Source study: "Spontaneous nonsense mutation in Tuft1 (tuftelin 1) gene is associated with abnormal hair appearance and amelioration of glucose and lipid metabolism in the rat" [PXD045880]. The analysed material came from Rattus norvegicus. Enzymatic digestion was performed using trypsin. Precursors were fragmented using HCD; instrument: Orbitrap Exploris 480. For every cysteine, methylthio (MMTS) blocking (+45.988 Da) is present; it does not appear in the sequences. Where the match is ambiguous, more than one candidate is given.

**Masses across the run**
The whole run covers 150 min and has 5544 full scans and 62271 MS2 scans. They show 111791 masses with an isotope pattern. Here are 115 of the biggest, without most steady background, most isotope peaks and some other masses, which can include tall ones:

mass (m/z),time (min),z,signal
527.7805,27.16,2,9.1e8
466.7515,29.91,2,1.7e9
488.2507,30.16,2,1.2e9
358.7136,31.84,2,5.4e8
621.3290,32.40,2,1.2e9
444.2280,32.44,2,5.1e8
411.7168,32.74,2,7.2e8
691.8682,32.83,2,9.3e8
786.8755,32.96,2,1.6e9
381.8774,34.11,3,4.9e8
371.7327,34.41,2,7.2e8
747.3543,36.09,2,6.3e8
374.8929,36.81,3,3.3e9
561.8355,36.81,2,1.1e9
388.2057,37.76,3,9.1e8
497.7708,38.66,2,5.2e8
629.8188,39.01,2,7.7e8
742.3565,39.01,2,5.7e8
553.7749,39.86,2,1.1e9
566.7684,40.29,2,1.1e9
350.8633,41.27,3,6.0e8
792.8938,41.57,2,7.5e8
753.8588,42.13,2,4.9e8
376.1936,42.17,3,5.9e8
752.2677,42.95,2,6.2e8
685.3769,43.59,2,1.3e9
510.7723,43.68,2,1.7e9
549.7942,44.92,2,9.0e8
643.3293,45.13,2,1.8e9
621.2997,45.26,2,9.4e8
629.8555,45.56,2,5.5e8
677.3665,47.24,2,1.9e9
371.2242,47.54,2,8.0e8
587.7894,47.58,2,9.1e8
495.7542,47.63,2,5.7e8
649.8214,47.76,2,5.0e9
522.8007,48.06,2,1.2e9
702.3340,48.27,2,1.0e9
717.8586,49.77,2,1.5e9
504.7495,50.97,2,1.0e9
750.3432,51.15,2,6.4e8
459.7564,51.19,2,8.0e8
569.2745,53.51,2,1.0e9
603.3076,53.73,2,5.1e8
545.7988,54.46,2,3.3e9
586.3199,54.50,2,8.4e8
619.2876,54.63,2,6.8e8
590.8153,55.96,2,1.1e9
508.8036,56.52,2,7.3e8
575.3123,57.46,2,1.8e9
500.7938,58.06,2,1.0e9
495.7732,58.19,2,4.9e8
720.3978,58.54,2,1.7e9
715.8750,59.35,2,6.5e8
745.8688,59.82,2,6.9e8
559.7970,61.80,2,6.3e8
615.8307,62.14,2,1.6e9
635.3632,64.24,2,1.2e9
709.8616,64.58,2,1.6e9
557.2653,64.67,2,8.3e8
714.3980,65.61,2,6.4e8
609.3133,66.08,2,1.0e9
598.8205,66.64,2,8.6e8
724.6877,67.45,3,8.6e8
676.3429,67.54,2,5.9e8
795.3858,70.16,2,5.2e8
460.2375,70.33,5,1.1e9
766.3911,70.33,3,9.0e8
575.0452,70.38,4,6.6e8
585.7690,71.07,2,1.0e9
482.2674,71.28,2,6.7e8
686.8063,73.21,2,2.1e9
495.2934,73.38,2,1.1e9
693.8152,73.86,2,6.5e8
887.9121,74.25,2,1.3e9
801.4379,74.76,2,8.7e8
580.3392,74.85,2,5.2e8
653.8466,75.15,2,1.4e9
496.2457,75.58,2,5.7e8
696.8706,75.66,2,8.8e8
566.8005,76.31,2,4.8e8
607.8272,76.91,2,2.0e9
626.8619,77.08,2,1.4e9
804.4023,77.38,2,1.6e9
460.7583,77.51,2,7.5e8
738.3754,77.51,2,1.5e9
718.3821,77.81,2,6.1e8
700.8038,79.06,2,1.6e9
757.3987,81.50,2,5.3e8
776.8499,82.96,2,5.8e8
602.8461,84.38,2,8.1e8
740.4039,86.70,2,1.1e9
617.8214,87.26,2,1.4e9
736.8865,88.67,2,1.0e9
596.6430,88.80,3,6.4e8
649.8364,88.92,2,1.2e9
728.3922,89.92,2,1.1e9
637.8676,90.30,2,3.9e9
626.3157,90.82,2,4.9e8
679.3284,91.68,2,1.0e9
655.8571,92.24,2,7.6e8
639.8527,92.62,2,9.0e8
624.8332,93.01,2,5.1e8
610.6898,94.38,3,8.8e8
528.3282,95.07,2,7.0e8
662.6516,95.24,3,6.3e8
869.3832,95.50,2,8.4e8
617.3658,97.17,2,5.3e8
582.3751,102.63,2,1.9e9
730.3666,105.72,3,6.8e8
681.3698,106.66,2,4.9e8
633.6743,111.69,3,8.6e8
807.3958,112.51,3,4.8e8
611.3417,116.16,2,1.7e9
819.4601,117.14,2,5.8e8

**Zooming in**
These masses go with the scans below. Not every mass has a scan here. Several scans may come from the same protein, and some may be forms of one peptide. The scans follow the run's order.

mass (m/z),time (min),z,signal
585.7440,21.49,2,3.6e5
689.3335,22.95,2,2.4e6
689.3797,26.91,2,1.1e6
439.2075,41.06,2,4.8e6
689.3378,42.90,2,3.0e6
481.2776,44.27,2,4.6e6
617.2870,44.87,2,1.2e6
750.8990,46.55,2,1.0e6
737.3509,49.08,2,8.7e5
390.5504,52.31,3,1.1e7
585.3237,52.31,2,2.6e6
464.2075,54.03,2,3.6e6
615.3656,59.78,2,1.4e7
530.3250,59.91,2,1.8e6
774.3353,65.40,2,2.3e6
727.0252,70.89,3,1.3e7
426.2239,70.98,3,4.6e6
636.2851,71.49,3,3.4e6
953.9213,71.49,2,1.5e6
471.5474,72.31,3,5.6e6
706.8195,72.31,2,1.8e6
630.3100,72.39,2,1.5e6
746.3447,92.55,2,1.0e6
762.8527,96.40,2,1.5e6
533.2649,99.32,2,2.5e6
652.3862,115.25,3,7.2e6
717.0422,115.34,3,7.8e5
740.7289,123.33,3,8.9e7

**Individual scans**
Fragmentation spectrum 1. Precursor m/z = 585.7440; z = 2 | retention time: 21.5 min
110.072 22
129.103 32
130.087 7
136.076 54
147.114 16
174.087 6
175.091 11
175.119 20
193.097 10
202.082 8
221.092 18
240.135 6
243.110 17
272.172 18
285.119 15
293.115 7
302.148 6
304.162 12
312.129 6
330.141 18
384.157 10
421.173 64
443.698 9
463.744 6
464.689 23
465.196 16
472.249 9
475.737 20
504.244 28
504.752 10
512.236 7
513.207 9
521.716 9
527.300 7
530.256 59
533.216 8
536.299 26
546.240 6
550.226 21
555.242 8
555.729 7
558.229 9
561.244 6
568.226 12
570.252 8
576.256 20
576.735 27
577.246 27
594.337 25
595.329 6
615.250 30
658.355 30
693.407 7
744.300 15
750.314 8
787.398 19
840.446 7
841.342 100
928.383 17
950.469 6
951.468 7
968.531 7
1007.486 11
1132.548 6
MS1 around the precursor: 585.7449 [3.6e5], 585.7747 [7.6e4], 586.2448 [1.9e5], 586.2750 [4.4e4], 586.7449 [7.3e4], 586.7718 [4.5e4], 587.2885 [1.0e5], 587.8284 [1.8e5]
Ranking:
#1 AGNSPEGHCPR (99%)
Assigned peaks:
m/z 110.072: imm(H)
m/z 174.087: int(NS-CO)
m/z 175.119: y1
m/z 202.082: int(NS)
m/z 243.110: b3
m/z 272.172: y2
m/z 302.148: a4
m/z 312.129: b4-H2O
m/z 330.141: b4
m/z 421.173: y3
m/z 464.689: y8++
m/z 513.207: y9-NH3++
m/z 521.716: y9++
m/z 550.226: y10++
m/z 558.229: y4
m/z 576.735: parent-H2O++
m/z 615.250: y5
m/z 744.300: y6
m/z 750.314: b8
m/z 841.342: y7
m/z 928.383: y8
Likely interfering peptide: YGYEKPEER, 2+, precursor 585.78. Ions: b2 221.092, y2 304.162, b3 384.157, y4 530.256, y5 658.355, y6 787.398, y8 1007.486

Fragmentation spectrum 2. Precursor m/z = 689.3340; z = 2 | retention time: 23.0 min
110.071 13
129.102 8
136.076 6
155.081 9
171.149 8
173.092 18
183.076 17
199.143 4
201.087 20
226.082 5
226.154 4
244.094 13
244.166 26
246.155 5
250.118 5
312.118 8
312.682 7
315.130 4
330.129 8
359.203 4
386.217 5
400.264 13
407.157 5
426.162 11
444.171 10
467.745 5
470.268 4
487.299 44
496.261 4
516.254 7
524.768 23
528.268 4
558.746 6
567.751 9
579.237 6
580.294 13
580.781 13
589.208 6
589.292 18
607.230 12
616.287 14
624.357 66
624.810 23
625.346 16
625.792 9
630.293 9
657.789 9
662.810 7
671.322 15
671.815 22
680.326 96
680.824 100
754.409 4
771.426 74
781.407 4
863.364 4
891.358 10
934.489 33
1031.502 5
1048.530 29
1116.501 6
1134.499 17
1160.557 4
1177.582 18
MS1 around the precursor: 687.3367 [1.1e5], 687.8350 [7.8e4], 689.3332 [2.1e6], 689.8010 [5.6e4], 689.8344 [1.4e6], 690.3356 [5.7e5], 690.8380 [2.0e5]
Ranking:
#1 EAENYFHSRPK (99%)
Assigned peaks:
m/z 110.071: imm(H)
m/z 129.102: y1-H2O
m/z 136.076: imm(Y)
m/z 173.092: a2
m/z 183.076: b2-H2O
m/z 201.087: b2
m/z 226.082: int(EN-H2O)
m/z 226.154: y2-H2O
m/z 244.094: int(EN)
m/z 244.166: y2
m/z 312.118: b3-H2O
m/z 312.682: y5++
m/z 315.130: int(AEN)
m/z 330.129: b3
m/z 386.217: y6++
m/z 400.264: y3
m/z 407.157: int(ENY)
m/z 426.162: b4-H2O
m/z 444.171: b4
m/z 467.745: y7++
m/z 470.268: y4-NH3
m/z 487.299: y4
m/z 516.254: y8-NH3++
m/z 524.768: y8++
m/z 528.268: int(FHSR)
m/z 558.746: b9-H2O++
m/z 567.751: b9++
m/z 579.237: a5
m/z 580.781: y9-NH3++
m/z 589.292: y9++
m/z 607.230: b5
m/z 624.357: y5
m/z 624.810: y10++
m/z 680.326: parent-H2O++
m/z 680.824: parent-NH3++
m/z 771.426: y6
m/z 863.364: a7
m/z 891.358: b7
m/z 934.489: y7
m/z 1031.502: y8-NH3
m/z 1048.530: y8
m/z 1134.499: b9
m/z 1160.557: y9-NH3
m/z 1177.582: y9

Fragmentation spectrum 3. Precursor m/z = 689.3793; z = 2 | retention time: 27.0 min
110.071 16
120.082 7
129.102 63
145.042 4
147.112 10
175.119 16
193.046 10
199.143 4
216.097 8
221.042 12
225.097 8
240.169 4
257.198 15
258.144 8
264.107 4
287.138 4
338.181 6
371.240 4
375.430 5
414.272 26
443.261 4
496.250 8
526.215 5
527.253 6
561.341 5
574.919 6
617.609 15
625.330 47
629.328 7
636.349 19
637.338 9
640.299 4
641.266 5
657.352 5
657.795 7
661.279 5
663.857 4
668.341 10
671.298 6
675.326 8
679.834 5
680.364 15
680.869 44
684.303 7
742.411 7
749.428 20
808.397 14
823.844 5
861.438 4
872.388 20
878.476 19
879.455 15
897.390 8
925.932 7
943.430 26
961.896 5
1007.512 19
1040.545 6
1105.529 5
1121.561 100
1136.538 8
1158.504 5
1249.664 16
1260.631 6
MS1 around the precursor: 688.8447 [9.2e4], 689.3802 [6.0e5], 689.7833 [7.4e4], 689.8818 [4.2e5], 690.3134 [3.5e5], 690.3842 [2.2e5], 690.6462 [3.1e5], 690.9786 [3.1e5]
Ranking:
#1 KKNEELGQLYR (99%)
Assigned peaks:
m/z 175.119: y1
m/z 240.169: b2-NH3
m/z 257.198: b2
m/z 338.181: y2
m/z 371.240: b3
m/z 625.330: y10++
m/z 629.328: b5
m/z 636.349: y5
m/z 680.364: parent-H2O++
m/z 680.869: parent-NH3++
m/z 742.411: b6
m/z 749.428: y6
m/z 861.438: y7-NH3
m/z 878.476: y7
m/z 1007.512: y8
m/z 1121.561: y9
m/z 1249.664: y10

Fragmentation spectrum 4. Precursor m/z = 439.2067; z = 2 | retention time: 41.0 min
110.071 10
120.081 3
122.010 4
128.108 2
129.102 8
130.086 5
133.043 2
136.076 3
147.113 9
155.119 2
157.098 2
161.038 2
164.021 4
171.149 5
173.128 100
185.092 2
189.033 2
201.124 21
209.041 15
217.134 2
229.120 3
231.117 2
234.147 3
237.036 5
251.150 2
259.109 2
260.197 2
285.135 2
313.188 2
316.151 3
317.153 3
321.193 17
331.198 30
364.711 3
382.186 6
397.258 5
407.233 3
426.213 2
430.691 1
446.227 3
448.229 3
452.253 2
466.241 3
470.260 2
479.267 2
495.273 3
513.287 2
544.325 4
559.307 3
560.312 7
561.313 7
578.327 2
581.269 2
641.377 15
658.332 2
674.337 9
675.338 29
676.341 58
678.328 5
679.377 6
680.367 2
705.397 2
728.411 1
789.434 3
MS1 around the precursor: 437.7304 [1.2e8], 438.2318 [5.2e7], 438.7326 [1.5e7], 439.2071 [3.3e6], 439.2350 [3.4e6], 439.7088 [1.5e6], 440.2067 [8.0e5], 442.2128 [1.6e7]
Ranking:
#1 CSPFHLK (99%)
Assigned peaks:
m/z 110.071: imm(H)
m/z 120.081: imm(F)
m/z 122.010: a1
m/z 129.102: y1-H2O
m/z 130.086: y1-NH3
m/z 147.113: y1
m/z 209.041: a2
m/z 237.036: b2
m/z 260.197: y2
m/z 321.193: y5++
m/z 364.711: y6++
m/z 382.186: int(PFH)
m/z 397.258: y3
m/z 430.691: parent-NH3++
m/z 495.273: int(PFHL)
m/z 544.325: y4
m/z 641.377: y5
m/z 728.411: y6

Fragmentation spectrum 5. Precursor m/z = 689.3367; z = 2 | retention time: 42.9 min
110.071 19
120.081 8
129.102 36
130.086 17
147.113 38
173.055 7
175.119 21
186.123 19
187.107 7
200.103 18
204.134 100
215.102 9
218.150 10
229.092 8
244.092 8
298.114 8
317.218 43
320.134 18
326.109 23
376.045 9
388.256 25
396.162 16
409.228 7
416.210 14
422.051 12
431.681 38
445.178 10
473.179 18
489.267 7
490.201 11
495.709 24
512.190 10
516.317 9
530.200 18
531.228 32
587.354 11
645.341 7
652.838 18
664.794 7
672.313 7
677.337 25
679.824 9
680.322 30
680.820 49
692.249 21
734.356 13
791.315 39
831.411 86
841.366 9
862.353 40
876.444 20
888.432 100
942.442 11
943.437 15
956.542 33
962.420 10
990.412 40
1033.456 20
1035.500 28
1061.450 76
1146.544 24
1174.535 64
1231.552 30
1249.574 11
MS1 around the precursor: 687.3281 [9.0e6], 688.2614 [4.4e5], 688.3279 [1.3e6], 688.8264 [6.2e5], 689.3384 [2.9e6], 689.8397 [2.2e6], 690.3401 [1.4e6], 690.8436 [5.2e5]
Ranking:
#1 RQCEEVAQALGK (99%)
Assigned peaks:
m/z 129.102: y1-H2O
m/z 130.086: y1-NH3
m/z 147.113: y1
m/z 186.123: y2-H2O
m/z 187.107: y2-NH3
m/z 200.103: int(AQ)
m/z 204.134: y2
m/z 317.218: y3
m/z 388.256: y4
m/z 396.162: b6++
m/z 431.681: b7++
m/z 495.709: b8++
m/z 516.317: y5
m/z 531.228: b9++
m/z 587.354: y6
m/z 680.322: parent-H2O++
m/z 680.820: parent-NH3++
m/z 692.249: b5
m/z 791.315: b6
m/z 862.353: b7
m/z 962.420: a8
m/z 990.412: b8
m/z 1033.456: a9
m/z 1061.450: b9
m/z 1146.544: a10
m/z 1174.535: b10
m/z 1231.552: b11

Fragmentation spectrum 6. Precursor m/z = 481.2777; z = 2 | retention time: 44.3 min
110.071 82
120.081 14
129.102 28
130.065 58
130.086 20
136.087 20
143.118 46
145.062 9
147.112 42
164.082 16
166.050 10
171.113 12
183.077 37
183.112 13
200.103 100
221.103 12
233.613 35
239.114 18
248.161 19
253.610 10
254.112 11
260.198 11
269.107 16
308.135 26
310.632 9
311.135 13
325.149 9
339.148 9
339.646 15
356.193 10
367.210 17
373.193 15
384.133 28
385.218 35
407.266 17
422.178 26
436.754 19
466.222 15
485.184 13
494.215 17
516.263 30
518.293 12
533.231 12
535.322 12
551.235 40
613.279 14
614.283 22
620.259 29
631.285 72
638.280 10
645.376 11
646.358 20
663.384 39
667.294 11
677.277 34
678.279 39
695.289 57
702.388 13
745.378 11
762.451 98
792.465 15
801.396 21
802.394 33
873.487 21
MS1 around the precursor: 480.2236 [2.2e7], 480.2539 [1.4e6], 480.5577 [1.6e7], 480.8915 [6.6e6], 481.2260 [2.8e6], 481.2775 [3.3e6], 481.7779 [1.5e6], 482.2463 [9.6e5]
Ranking:
#1 AQVQQFLK (99%)
Assigned peaks:
m/z 120.081: imm(F)
m/z 129.102: y1-H2O
m/z 130.086: y1-NH3
m/z 147.112: y1
m/z 183.077: b2-NH3
m/z 200.103: b2
m/z 260.198: y2
m/z 356.193: int(QVQ)
m/z 407.266: y3
m/z 518.293: y4-NH3
m/z 535.322: y4
m/z 646.358: y5-NH3
m/z 663.384: y5
m/z 762.451: y6
m/z 873.487: y7-NH3

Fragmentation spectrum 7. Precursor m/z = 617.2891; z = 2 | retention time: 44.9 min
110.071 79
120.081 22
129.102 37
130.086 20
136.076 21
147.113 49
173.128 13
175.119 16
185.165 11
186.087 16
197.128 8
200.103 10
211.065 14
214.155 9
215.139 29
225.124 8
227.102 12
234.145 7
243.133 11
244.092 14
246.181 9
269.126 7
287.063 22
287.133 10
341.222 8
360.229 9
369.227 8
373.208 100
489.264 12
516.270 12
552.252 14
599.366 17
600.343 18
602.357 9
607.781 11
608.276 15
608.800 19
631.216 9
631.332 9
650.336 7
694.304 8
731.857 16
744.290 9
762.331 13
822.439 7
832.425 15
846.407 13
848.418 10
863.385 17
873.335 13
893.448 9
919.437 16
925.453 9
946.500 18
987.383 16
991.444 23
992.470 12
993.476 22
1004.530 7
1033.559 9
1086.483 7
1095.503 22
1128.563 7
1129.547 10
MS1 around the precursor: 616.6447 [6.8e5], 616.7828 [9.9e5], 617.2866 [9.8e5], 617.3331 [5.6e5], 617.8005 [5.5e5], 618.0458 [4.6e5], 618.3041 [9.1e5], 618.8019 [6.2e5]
Ranking:
#1 HCNMVLENVK at M+1 (90%)
Assigned peaks:
m/z 110.071: imm(H)
m/z 129.102: y1-H2O
m/z 130.086: y1-NH3
m/z 147.113: y1
m/z 246.181: y2
m/z 287.063: b2
m/z 360.229: y3
m/z 489.264: y4
m/z 602.357: y5
m/z 607.781: parent-H2O++
m/z 608.276: parent-NH3++
m/z 631.216: b5
m/z 744.290: b6
m/z 873.335: b7
m/z 946.500: y8
m/z 987.383: b8
m/z 1095.503: y9

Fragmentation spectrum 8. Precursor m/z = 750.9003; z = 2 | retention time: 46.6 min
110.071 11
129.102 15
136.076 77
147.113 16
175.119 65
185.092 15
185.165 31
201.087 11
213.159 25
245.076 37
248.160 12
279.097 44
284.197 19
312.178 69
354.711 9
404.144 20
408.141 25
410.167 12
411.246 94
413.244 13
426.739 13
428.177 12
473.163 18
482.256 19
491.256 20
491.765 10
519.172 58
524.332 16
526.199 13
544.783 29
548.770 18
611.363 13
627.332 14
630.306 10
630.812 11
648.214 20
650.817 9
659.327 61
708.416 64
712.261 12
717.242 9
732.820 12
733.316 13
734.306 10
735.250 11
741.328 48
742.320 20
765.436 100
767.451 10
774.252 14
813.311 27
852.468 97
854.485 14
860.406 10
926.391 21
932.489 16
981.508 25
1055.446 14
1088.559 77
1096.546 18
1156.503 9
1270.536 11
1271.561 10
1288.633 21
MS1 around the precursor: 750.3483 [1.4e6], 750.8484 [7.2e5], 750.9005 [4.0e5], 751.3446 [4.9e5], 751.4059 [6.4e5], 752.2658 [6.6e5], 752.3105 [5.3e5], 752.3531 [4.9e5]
Ranking:
#1 VIAEPSSSEGQGVLK (90%)
Assigned peaks:
m/z 129.102: y1-H2O
m/z 147.113: y1
m/z 185.165: a2
m/z 213.159: b2
m/z 284.197: b3
m/z 544.783: y11++
m/z 1088.559: y11
m/z 1288.633: y13
Likely interfering peptide: QTNTELTADCETK, 2+, precursor 750.32. Ions: y2 248.160, y4 526.199, y6 712.261, y7 813.311, y8 926.391, y11 1270.536

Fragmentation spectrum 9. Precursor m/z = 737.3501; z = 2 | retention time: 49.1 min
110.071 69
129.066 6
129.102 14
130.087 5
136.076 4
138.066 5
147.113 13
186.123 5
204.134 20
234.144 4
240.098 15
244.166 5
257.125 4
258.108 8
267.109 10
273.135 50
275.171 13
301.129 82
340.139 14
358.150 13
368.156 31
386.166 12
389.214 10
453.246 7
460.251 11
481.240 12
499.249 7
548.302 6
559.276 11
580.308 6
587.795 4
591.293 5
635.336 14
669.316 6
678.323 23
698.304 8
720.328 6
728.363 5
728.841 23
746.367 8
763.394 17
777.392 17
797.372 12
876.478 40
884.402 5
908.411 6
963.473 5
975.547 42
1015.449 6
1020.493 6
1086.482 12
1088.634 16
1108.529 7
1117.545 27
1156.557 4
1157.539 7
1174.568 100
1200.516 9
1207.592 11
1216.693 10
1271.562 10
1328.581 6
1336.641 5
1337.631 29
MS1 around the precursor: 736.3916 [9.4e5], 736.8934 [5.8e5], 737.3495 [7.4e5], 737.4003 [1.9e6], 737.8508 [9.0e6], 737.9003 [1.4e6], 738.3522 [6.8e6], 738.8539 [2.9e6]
Ranking:
#1 HEVTVTLQCAGNR (90%)
Assigned peaks:
m/z 110.071: imm(H)
m/z 267.109: b2
m/z 728.841: parent-NH3++
m/z 908.411: y8
m/z 1108.529: y10
m/z 1207.592: y11
m/z 1336.641: y12
Likely interfering peptide: HYGPGWVSMANAGK, 2+, precursor 737.85. Ions: y1 147.113, y2 204.134, y3 275.171, b2 301.129, b3 358.150, y4 389.214, y5 460.251, y6 591.293, y7 678.323, b6 698.304, y8 777.392, b7 797.372, b8 884.402, y9 963.473, b9 1015.449, y10 1020.493, b10 1086.482, y11 1117.545, y12 1174.568, b12 1271.562, b13 1328.581, y13 1337.631

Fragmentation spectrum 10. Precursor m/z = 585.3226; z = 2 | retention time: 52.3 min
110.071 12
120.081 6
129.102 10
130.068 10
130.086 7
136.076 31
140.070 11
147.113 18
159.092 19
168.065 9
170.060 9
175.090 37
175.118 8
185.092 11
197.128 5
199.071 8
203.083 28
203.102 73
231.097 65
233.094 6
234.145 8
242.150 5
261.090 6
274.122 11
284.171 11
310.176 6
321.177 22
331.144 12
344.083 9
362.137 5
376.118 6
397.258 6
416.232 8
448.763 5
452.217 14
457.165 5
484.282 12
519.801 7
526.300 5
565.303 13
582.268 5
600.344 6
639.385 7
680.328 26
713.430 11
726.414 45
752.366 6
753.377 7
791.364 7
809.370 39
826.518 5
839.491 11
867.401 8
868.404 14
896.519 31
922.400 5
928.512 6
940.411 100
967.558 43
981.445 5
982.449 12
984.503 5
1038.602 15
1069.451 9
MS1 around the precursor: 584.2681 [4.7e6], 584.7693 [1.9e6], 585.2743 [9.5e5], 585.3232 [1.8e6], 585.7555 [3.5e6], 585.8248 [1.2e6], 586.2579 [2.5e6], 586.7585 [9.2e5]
Ranking:
#1 MAAGISLELHK (99%)
Assigned peaks:
m/z 110.071: imm(H)
m/z 129.102: y1-H2O
m/z 130.086: y1-NH3
m/z 147.113: y1
m/z 175.090: a2
m/z 203.083: b2
m/z 242.150: int(AGI)
m/z 274.122: b3
m/z 284.171: y2
m/z 331.144: b4
m/z 397.258: y3
m/z 448.763: y8++
m/z 484.282: y9++
m/z 519.801: y10++
m/z 526.300: y4
m/z 639.385: y5
m/z 726.414: y6
m/z 839.491: y7
m/z 896.519: y8
m/z 967.558: y9
m/z 1038.602: y10
Likely interfering peptide: GCHLLVATPGR, 2+, precursor 585.30. Ions: y1 175.118, b3 344.083, y6 600.344, y7 713.430, y8 826.518

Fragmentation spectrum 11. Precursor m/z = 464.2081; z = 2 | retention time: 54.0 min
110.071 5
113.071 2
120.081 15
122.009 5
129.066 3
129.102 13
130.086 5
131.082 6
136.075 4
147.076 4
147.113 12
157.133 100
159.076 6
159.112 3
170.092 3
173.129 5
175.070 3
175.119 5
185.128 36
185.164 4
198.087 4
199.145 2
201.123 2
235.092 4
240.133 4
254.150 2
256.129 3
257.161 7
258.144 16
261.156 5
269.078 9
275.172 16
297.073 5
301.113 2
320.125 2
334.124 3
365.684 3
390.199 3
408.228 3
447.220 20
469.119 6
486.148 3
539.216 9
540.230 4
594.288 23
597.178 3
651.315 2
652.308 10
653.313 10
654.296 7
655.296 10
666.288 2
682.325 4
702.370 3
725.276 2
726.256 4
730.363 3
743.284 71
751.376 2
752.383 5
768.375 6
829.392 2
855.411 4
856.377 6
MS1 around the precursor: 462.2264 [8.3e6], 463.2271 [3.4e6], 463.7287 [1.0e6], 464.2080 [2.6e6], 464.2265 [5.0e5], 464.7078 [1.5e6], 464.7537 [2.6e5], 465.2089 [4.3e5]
Ranking:
#1 ALCFGDQK (99%)
Assigned peaks:
m/z 120.081: imm(F)
m/z 129.102: y1-H2O
m/z 130.086: y1-NH3
m/z 147.113: y1
m/z 157.133: a2
m/z 185.128: b2
m/z 257.161: y2-H2O
m/z 258.144: y2-NH3
m/z 269.078: int(CF-CO)
m/z 275.172: y2
m/z 297.073: int(CF)
m/z 301.113: int(GDQ)
m/z 320.125: int(FGD)
m/z 334.124: b3
m/z 390.199: y3
m/z 447.220: y4
m/z 469.119: int(CFGD)
m/z 594.288: y5
m/z 725.276: y6-H2O
m/z 726.256: y6-NH3
m/z 743.284: y6
m/z 856.377: y7

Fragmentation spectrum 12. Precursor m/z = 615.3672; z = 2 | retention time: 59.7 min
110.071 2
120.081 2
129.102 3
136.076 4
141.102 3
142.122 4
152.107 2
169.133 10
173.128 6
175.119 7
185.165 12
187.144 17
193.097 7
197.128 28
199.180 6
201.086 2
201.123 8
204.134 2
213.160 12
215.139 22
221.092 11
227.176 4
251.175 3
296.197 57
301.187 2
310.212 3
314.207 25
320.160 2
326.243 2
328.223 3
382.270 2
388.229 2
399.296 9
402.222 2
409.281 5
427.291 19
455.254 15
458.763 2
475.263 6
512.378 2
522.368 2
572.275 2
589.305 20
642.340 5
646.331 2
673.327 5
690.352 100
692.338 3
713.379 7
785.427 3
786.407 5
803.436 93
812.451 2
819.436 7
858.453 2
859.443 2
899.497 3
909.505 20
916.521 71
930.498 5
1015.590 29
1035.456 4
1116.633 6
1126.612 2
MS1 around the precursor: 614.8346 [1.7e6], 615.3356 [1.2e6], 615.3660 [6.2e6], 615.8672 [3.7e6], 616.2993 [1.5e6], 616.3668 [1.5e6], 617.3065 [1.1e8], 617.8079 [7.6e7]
Ranking:
#1 LTVLITNSNVR (99%)
Assigned peaks:
m/z 173.128: int(TV-CO)
m/z 175.119: y1
m/z 185.165: int(VL-CO)
m/z 187.144: a2
m/z 197.128: b2-H2O
m/z 199.180: int(LI-CO)
m/z 201.123: int(TV)
m/z 213.160: int(VL)
m/z 215.139: b2
m/z 227.176: int(LI)
m/z 296.197: b3-H2O
m/z 310.212: int(LIT-H2O)
m/z 314.207: b3
m/z 326.243: int(VLI)
m/z 328.223: int(LIT)
m/z 388.229: y3
m/z 399.296: a4
m/z 402.222: y7++
m/z 409.281: b4-H2O
m/z 427.291: b4
m/z 458.763: y8++
m/z 475.263: y4
m/z 522.368: b5-H2O
m/z 572.275: y5-NH3
m/z 589.305: y5
m/z 673.327: y6-NH3
m/z 690.352: y6
m/z 785.427: y7-H2O
m/z 786.407: y7-NH3
m/z 803.436: y7
m/z 899.497: y8-NH3
m/z 916.521: y8
m/z 1015.590: y9
m/z 1116.633: y10

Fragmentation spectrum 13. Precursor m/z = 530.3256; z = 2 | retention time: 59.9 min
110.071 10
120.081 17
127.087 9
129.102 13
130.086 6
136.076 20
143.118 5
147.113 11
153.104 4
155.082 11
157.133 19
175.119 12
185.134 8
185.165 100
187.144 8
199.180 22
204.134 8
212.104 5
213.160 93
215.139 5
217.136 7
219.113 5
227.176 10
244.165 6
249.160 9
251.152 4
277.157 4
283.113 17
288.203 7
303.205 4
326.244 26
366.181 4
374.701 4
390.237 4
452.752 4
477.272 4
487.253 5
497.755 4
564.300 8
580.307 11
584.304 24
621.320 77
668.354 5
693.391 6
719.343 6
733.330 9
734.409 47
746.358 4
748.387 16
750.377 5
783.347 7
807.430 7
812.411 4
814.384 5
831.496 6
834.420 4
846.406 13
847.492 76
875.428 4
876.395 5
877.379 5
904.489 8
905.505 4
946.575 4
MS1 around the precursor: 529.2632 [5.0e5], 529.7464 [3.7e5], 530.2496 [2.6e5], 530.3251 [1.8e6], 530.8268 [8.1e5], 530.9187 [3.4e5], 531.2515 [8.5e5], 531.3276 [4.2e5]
Ranking:
#1 LVLLGSSSVGK (99%)
Assigned peaks:
m/z 129.102: y1-H2O
m/z 130.086: y1-NH3
m/z 147.113: y1
m/z 185.165: a2
m/z 199.180: int(LL-CO)
m/z 204.134: y2
m/z 213.160: b2
m/z 227.176: int(LL)
m/z 303.205: y3
m/z 326.244: b3
m/z 390.237: y4
m/z 477.272: y5
m/z 564.300: y6
m/z 621.320: y7
m/z 734.409: y8
m/z 847.492: y9
m/z 946.575: y10

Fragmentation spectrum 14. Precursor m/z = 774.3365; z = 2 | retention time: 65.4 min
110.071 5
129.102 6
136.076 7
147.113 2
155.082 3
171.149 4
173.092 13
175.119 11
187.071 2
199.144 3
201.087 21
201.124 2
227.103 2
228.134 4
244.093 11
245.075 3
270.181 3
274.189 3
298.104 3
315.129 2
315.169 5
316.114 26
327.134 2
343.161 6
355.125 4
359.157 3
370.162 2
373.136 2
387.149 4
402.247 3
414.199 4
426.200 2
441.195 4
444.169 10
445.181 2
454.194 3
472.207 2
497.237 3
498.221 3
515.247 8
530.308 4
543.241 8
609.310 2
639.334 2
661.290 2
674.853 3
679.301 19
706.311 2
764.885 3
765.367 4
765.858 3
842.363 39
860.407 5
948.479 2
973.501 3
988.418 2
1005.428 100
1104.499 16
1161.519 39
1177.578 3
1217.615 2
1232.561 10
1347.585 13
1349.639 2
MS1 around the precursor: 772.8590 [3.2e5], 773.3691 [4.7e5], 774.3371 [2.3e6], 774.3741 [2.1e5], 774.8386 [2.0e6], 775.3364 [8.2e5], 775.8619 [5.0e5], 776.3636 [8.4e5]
Ranking:
#1 AEDAGVYYCQQVR (99%)
Assigned peaks:
m/z 136.076: imm(Y)
m/z 173.092: a2
m/z 175.119: y1
m/z 187.071: int(DA)
m/z 201.087: b2
m/z 228.134: int(QV)
m/z 244.093: int(DAG)
m/z 245.075: int(ED)
m/z 274.189: y2
m/z 298.104: b3-H2O
m/z 316.114: b3
m/z 327.134: int(YY)
m/z 343.161: int(DAGV)
m/z 359.157: a4
m/z 373.136: int(EDAG)
m/z 387.149: b4
m/z 402.247: y3
m/z 426.200: int(VYY)
m/z 444.169: b5
m/z 515.247: a6
m/z 530.308: y4
m/z 543.241: b6
m/z 679.301: y5
m/z 706.311: b7
m/z 842.363: y6
m/z 1005.428: y7
m/z 1104.499: y8
m/z 1161.519: y9
m/z 1232.561: y10
m/z 1347.585: y11

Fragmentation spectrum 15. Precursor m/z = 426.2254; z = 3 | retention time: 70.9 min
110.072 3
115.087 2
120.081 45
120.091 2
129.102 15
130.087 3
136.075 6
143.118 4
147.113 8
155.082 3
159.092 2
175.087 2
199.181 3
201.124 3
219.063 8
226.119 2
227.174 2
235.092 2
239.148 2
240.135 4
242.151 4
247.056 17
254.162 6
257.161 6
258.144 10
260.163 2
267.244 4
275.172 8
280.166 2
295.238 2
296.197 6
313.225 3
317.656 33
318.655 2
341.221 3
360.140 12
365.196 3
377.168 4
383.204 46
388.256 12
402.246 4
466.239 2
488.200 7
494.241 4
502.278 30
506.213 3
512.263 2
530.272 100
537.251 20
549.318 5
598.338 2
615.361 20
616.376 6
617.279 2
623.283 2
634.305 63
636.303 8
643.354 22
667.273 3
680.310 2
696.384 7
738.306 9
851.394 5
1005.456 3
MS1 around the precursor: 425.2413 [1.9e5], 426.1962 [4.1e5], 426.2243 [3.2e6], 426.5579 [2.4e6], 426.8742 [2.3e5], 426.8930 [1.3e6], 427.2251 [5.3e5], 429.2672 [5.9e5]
Ranking:
#1 RPEFLPCLQK (99%)
Assigned peaks:
m/z 120.081: imm(F)
m/z 129.102: y1-H2O
m/z 130.087: y1-NH3
m/z 147.113: y1
m/z 219.063: int(PC-CO)
m/z 242.151: int(LQ)
m/z 247.056: int(PC)
m/z 254.162: b2
m/z 257.161: y2-H2O
m/z 258.144: y2-NH3
m/z 275.172: y2
m/z 317.656: y5++
m/z 360.140: int(LPC)
m/z 365.196: b3-H2O
m/z 383.204: b3
m/z 388.256: y3
m/z 488.200: int(PCLQ)
m/z 502.278: a4
m/z 530.272: b4
m/z 537.251: y4
m/z 615.361: a5
m/z 617.279: y5-NH3
m/z 634.305: y5
m/z 643.354: b5

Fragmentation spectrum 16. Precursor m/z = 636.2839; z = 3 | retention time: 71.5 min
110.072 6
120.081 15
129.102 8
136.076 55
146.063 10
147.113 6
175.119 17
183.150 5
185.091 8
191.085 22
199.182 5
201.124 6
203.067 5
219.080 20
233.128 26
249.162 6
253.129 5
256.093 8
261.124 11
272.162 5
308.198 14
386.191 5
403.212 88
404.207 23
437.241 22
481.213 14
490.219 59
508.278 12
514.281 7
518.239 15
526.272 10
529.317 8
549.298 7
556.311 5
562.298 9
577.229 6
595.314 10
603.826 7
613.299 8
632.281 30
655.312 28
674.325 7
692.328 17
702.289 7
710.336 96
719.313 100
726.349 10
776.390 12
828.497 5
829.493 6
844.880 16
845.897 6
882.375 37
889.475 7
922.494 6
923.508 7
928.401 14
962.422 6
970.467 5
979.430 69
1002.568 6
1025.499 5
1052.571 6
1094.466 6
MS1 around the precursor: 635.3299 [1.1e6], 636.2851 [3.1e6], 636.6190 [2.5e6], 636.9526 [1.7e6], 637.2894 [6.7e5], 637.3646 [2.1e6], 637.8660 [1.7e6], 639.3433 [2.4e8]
Ranking:
#1 MSPPLEASDPYSNDPMR (99%)
Assigned peaks:
m/z 136.076: imm(Y)
m/z 175.119: y1
m/z 185.091: int(SP)
m/z 191.085: a2
m/z 203.067: int(SD)
m/z 219.080: b2
m/z 233.128: int(PY-CO)
m/z 261.124: int(PY)
m/z 308.198: int(PPL)
m/z 403.212: y3
m/z 437.241: int(PPLE)
m/z 481.213: y8-H2O++
m/z 490.219: y8++
m/z 508.278: int(PPLEA)
m/z 518.239: y4
m/z 526.272: b5
m/z 577.229: int(PYSND)
m/z 632.281: y5
m/z 655.312: b6
m/z 702.289: y6-NH3
m/z 719.313: y6
m/z 726.349: b7
m/z 844.880: y15++
m/z 882.375: y7
m/z 928.401: b9
m/z 979.430: y8
m/z 1094.466: y9

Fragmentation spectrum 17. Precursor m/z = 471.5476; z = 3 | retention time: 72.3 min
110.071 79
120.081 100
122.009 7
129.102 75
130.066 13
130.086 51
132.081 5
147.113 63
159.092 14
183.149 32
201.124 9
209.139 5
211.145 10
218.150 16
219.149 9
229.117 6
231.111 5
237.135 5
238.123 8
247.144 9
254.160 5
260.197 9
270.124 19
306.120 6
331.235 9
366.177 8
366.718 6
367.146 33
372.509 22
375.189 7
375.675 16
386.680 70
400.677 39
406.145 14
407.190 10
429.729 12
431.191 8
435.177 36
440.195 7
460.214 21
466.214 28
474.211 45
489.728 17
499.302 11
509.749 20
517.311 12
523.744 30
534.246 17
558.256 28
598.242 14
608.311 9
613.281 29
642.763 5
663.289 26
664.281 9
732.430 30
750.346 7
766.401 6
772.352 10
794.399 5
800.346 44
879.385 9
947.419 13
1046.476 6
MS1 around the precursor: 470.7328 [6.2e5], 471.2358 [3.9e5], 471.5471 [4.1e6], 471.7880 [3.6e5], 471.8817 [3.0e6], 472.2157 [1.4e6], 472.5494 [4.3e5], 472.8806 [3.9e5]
Ranking:
#1 [Gln->pyro-Glu]-QWHVEHFVCAK (99%)
Assigned peaks:
m/z 110.071: imm(H)
m/z 120.081: imm(F)
m/z 129.102: y1-H2O
m/z 130.086: y1-NH3
m/z 147.113: y1
m/z 159.092: imm(W)
m/z 201.124: y2-NH3
m/z 209.139: int(HV-CO)
m/z 218.150: y2
m/z 219.149: int(FV-CO)
m/z 229.117: int(VE)
m/z 237.135: int(HV)
m/z 247.144: int(FV)
m/z 270.124: a2
m/z 366.177: int(HVE)
m/z 367.146: y3
m/z 372.509: y9+++
m/z 375.675: y6++
m/z 400.677: b6++
m/z 431.191: y7-H2O++
m/z 435.177: b3
m/z 440.195: y7++
m/z 466.214: y4
m/z 474.211: b7++
m/z 489.728: y8++
m/z 523.744: b8++
m/z 534.246: b4
m/z 558.256: y9++
m/z 598.242: b9++
m/z 613.281: y5
m/z 663.289: b5
m/z 750.346: y6
m/z 772.352: a6
m/z 800.346: b6
m/z 879.385: y7
m/z 947.419: b7
m/z 1046.476: b8

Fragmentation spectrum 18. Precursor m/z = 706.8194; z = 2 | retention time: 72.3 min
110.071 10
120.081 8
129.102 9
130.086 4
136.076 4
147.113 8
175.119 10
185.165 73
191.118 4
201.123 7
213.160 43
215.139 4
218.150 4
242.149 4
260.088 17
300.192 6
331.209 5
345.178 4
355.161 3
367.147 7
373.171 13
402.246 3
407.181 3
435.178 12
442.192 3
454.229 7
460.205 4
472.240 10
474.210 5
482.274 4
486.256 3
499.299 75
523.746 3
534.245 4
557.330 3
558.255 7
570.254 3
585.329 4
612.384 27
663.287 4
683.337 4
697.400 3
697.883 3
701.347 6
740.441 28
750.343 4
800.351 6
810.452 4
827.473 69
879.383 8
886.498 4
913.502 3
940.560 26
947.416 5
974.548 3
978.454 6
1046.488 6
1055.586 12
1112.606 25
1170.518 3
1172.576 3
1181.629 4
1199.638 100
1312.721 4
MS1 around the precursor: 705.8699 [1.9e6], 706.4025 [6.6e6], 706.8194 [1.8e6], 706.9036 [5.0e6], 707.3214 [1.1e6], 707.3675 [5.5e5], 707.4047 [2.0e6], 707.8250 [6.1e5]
The same neutral mass as scan 17, in a different charge state and at about the same time. Shared peaks include scan 17's b8, b8++, y1, y2, y3, y6, y7 and y9++.
Ranking:
#1 [Gln->pyro-Glu]-QWHVEHFVCAK (99%)
Assigned peaks:
m/z 110.071: imm(H)
m/z 120.081: imm(F)
m/z 129.102: y1-H2O
m/z 130.086: y1-NH3
m/z 147.113: y1
m/z 201.123: y2-NH3
m/z 218.150: y2
m/z 367.147: y3
m/z 407.181: a3
m/z 435.178: b3
m/z 474.210: b7++
m/z 523.746: b8++
m/z 534.245: b4
m/z 558.255: y9++
m/z 663.287: b5
m/z 750.343: y6
m/z 800.351: b6
m/z 879.383: y7
m/z 947.416: b7
m/z 978.454: y8
m/z 1046.488: b8

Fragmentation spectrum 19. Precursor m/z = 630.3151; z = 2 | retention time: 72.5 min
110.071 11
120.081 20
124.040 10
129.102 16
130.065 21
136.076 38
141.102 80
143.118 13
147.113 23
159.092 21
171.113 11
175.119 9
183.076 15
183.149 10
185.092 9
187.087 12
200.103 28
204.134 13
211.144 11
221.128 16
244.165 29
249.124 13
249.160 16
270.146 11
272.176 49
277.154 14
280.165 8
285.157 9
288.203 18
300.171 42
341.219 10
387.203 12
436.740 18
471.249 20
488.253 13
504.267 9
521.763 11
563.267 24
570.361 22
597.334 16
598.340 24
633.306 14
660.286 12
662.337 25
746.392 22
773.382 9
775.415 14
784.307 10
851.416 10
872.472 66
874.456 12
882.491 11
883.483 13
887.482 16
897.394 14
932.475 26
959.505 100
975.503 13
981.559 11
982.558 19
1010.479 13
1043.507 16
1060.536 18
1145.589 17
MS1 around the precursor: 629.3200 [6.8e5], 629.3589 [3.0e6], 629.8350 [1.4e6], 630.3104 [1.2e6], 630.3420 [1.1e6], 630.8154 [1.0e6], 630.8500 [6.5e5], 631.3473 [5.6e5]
Ranking:
#1 AQQWLEDLEK (99%)
Assigned peaks:
m/z 129.102: y1-H2O
m/z 147.113: y1
m/z 159.092: imm(W)
m/z 183.076: b2-NH3
m/z 200.103: b2
m/z 300.171: a3
m/z 504.267: y4
m/z 521.763: y8-H2O++
m/z 633.306: y5
m/z 746.392: y6
m/z 932.475: y7
m/z 1043.507: y8-NH3
m/z 1060.536: y8
Likely interfering peptide: IWSPLVTEEGK, 2+, precursor 629.84. Ions: y2 204.134, b3 387.203, y5 563.267, y6 662.337, y7 775.415, y8 872.472, y9 959.505, y10 1145.589

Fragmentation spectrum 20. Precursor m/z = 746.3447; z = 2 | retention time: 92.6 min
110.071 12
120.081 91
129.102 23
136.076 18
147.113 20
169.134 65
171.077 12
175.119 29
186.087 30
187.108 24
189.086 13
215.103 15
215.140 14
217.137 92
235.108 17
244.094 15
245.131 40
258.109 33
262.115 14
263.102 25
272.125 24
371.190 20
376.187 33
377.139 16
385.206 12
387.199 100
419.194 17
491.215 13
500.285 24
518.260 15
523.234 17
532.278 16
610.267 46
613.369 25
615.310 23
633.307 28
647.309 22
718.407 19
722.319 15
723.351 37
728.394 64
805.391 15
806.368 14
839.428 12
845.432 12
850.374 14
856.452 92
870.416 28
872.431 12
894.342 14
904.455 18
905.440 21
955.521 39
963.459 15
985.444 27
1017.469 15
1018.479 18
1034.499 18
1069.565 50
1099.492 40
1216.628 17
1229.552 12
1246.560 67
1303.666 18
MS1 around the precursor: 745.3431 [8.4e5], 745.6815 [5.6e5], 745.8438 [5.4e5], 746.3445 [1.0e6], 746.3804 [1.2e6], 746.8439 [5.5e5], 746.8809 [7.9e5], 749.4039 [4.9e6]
Ranking:
#1 DVNEAIQWMEEK (90%)
Assigned peaks:
m/z 129.102: y1-H2O
m/z 147.113: y1
m/z 187.108: a2
m/z 215.103: b2
m/z 722.319: y5
m/z 850.374: y6
m/z 963.459: y7
m/z 1017.469: y8-NH3
m/z 1018.479: y8-NH3 13C
m/z 1034.499: y8
Likely interfering peptide: LMFNDFLSSSSDK, 2+, precursor 745.85. Ions: b2 245.131, y5 523.234, y6 610.267, y7 723.351, y8 870.416, y9 985.444, y10 1099.492, b11 1229.552, y11 1246.560

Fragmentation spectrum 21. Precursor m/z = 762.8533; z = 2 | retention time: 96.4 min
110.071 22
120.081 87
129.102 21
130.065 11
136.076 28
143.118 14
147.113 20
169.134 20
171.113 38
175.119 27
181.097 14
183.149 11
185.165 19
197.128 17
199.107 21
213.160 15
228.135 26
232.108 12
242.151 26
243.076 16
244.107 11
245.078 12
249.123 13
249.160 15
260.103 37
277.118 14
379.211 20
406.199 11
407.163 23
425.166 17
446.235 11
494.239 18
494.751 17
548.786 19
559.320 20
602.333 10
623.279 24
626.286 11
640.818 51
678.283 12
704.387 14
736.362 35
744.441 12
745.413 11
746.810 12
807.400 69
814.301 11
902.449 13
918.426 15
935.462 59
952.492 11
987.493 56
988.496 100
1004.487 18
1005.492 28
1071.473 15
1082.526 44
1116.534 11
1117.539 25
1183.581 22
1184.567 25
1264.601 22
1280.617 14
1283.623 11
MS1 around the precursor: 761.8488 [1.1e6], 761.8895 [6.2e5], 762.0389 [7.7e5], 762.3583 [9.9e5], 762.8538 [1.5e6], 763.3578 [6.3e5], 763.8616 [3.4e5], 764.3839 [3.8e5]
Ranking:
#1 EDPTFQALEDFGR (99%)
Assigned peaks:
m/z 120.081: imm(F)
m/z 175.119: y1
m/z 245.078: b2
m/z 379.211: y3
m/z 425.166: b4-H2O
m/z 494.239: y4
m/z 623.279: y5
m/z 640.818: y11++
m/z 736.362: y6
m/z 807.400: y7
m/z 918.426: y8-NH3
m/z 935.462: y8
m/z 1082.526: y9
m/z 1183.581: y10
m/z 1280.617: y11

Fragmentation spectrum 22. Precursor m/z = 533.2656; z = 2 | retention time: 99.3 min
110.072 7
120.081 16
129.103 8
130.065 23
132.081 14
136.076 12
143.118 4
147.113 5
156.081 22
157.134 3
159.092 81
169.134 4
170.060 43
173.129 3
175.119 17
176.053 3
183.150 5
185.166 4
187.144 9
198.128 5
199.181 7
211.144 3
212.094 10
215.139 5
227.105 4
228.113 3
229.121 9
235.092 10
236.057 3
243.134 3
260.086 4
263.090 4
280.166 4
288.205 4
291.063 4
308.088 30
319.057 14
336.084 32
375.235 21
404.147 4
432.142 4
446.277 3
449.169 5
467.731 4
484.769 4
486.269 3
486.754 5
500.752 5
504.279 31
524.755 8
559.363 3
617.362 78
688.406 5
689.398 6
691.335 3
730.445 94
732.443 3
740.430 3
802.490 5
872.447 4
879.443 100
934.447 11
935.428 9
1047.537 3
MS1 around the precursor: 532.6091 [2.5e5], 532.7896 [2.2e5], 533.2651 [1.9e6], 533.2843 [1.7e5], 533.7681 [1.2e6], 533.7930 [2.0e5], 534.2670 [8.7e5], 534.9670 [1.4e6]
Ranking:
#1 WCILESIR (99%)
Assigned peaks:
m/z 159.092: imm(W)
m/z 175.119: y1
m/z 215.139: int(LE-CO)
m/z 235.092: int(CI-CO)
m/z 243.134: int(LE)
m/z 263.090: int(CI)
m/z 288.205: y2
m/z 308.088: a2
m/z 336.084: b2
m/z 375.235: y3
m/z 449.169: b3
m/z 486.269: y4-H2O
m/z 504.279: y4
m/z 524.755: parent-NH3++
m/z 617.362: y5
m/z 730.445: y6
m/z 879.443: y7

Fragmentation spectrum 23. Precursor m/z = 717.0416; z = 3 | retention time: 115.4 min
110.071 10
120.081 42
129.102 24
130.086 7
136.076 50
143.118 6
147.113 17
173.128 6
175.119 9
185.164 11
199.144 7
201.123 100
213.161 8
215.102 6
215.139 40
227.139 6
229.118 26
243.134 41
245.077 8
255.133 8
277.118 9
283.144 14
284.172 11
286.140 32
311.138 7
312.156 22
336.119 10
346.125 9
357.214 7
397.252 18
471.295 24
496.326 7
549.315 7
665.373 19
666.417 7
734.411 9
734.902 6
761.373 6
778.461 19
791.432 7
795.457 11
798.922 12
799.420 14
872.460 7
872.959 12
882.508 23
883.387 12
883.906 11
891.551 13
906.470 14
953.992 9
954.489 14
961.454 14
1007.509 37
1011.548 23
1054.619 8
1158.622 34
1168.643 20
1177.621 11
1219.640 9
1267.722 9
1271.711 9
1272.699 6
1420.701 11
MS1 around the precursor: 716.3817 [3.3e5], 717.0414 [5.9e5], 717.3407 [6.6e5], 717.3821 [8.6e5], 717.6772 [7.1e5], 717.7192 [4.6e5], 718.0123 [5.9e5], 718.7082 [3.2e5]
Ranking:
#1 LEYFEEAVNYLLGHPQVK (99%)
Assigned peaks:
m/z 110.071: imm(H)
m/z 120.081: imm(F)
m/z 129.102: y1-H2O
m/z 130.086: y1-NH3
m/z 136.076: imm(Y)
m/z 147.113: y1
m/z 215.139: a2
m/z 243.134: b2
m/z 357.214: y3-NH3
m/z 471.295: y4
m/z 665.373: y6
m/z 734.411: y13++
m/z 778.461: y7
m/z 798.922: y14++
m/z 799.420: y14++ 13C
m/z 872.460: y15++
m/z 872.959: y15++ 13C
m/z 891.551: y8
m/z 953.992: y16++
m/z 954.489: y16++ 13C
m/z 1054.619: y9
m/z 1168.643: y10
m/z 1267.722: y11

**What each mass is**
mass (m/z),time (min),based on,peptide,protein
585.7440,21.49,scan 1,AGNSPEGHCPR,Eefsec
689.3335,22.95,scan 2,EAENYFHSRPK,Pnpo
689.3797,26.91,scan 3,KKNEELGQLYR,Pnpo
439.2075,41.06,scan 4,CSPFHLK,Kmo
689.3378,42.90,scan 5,RQCEEVAQALGK,Galk1
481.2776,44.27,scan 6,AQVQQFLK,Washc5
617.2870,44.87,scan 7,HCNMVLENVK at M+1,Snrpd2
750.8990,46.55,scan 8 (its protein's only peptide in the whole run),VIAEPSSSEGQGVLK,Itgam (rests on one peptide)
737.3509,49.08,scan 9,HEVTVTLQCAGNR,Suox
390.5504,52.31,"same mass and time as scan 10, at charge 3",MAAGISLELHK,Scpep1
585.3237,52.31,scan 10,MAAGISLELHK,Scpep1
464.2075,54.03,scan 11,ALCFGDQK,Glod5
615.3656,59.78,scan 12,LTVLITNSNVR,Galk1
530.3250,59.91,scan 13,LVLLGSSSVGK,Rab17
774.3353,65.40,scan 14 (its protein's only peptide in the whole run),AEDAGVYYCQQVR,Igkv2-112l1 (rests on one peptide)
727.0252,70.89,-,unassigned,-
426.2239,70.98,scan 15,RPEFLPCLQK,Lss
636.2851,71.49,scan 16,MSPPLEASDPYSNDPMR,Suox
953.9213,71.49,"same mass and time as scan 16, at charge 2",MSPPLEASDPYSNDPMR,Suox
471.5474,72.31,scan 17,[Gln->pyro-Glu]-QWHVEHFVCAK,LIM and senescent cell antigen-like-containing domain protein (A6K3T2)
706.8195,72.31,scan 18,[Gln->pyro-Glu]-QWHVEHFVCAK,LIM and senescent cell antigen-like-containing domain protein (A6K3T2)
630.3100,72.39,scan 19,AQQWLEDLEK,Rab17
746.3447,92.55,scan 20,DVNEAIQWMEEK,Spta1
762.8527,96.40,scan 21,EDPTFQALEDFGR,Spta1
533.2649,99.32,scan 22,WCILESIR,Cyp39a1
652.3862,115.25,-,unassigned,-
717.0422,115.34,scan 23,LEYFEEAVNYLLGHPQVK,a variant or close relative of Acot2
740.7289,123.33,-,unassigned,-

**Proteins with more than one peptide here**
- Scans 2 and 3: 2 peptides of Pyridoxine-5'-phosphate oxidase (Pnpo, O88794). These scans cover residues 153-163 and 186-196 of its 261 residues.
- Scans 5 and 12: 2 peptides of Galactokinase (Galk1, A0A8I6ARU6). These scans cover residues 218-228 and 241-252 of its 441 residues.
- Scans 9 and 16: 2 peptides of Sulfite oxidase, mitochondrial (Suox, Q07116). These scans cover residues 167-183 and 257-269 of its 546 residues.
- Scans 13 and 19: 2 peptides of Ras-related protein Rab-17 (Rab17, A0A9K3Y7P9). These scans cover residues 22-32 and 109-118 of its 213 residues.
- Scans 20 and 21: 2 peptides of Spectrin alpha chain, erythrocytic 1 (Spta1, D4A678). These scans cover residues 270-281 and 1339-1351 of its 2415 residues.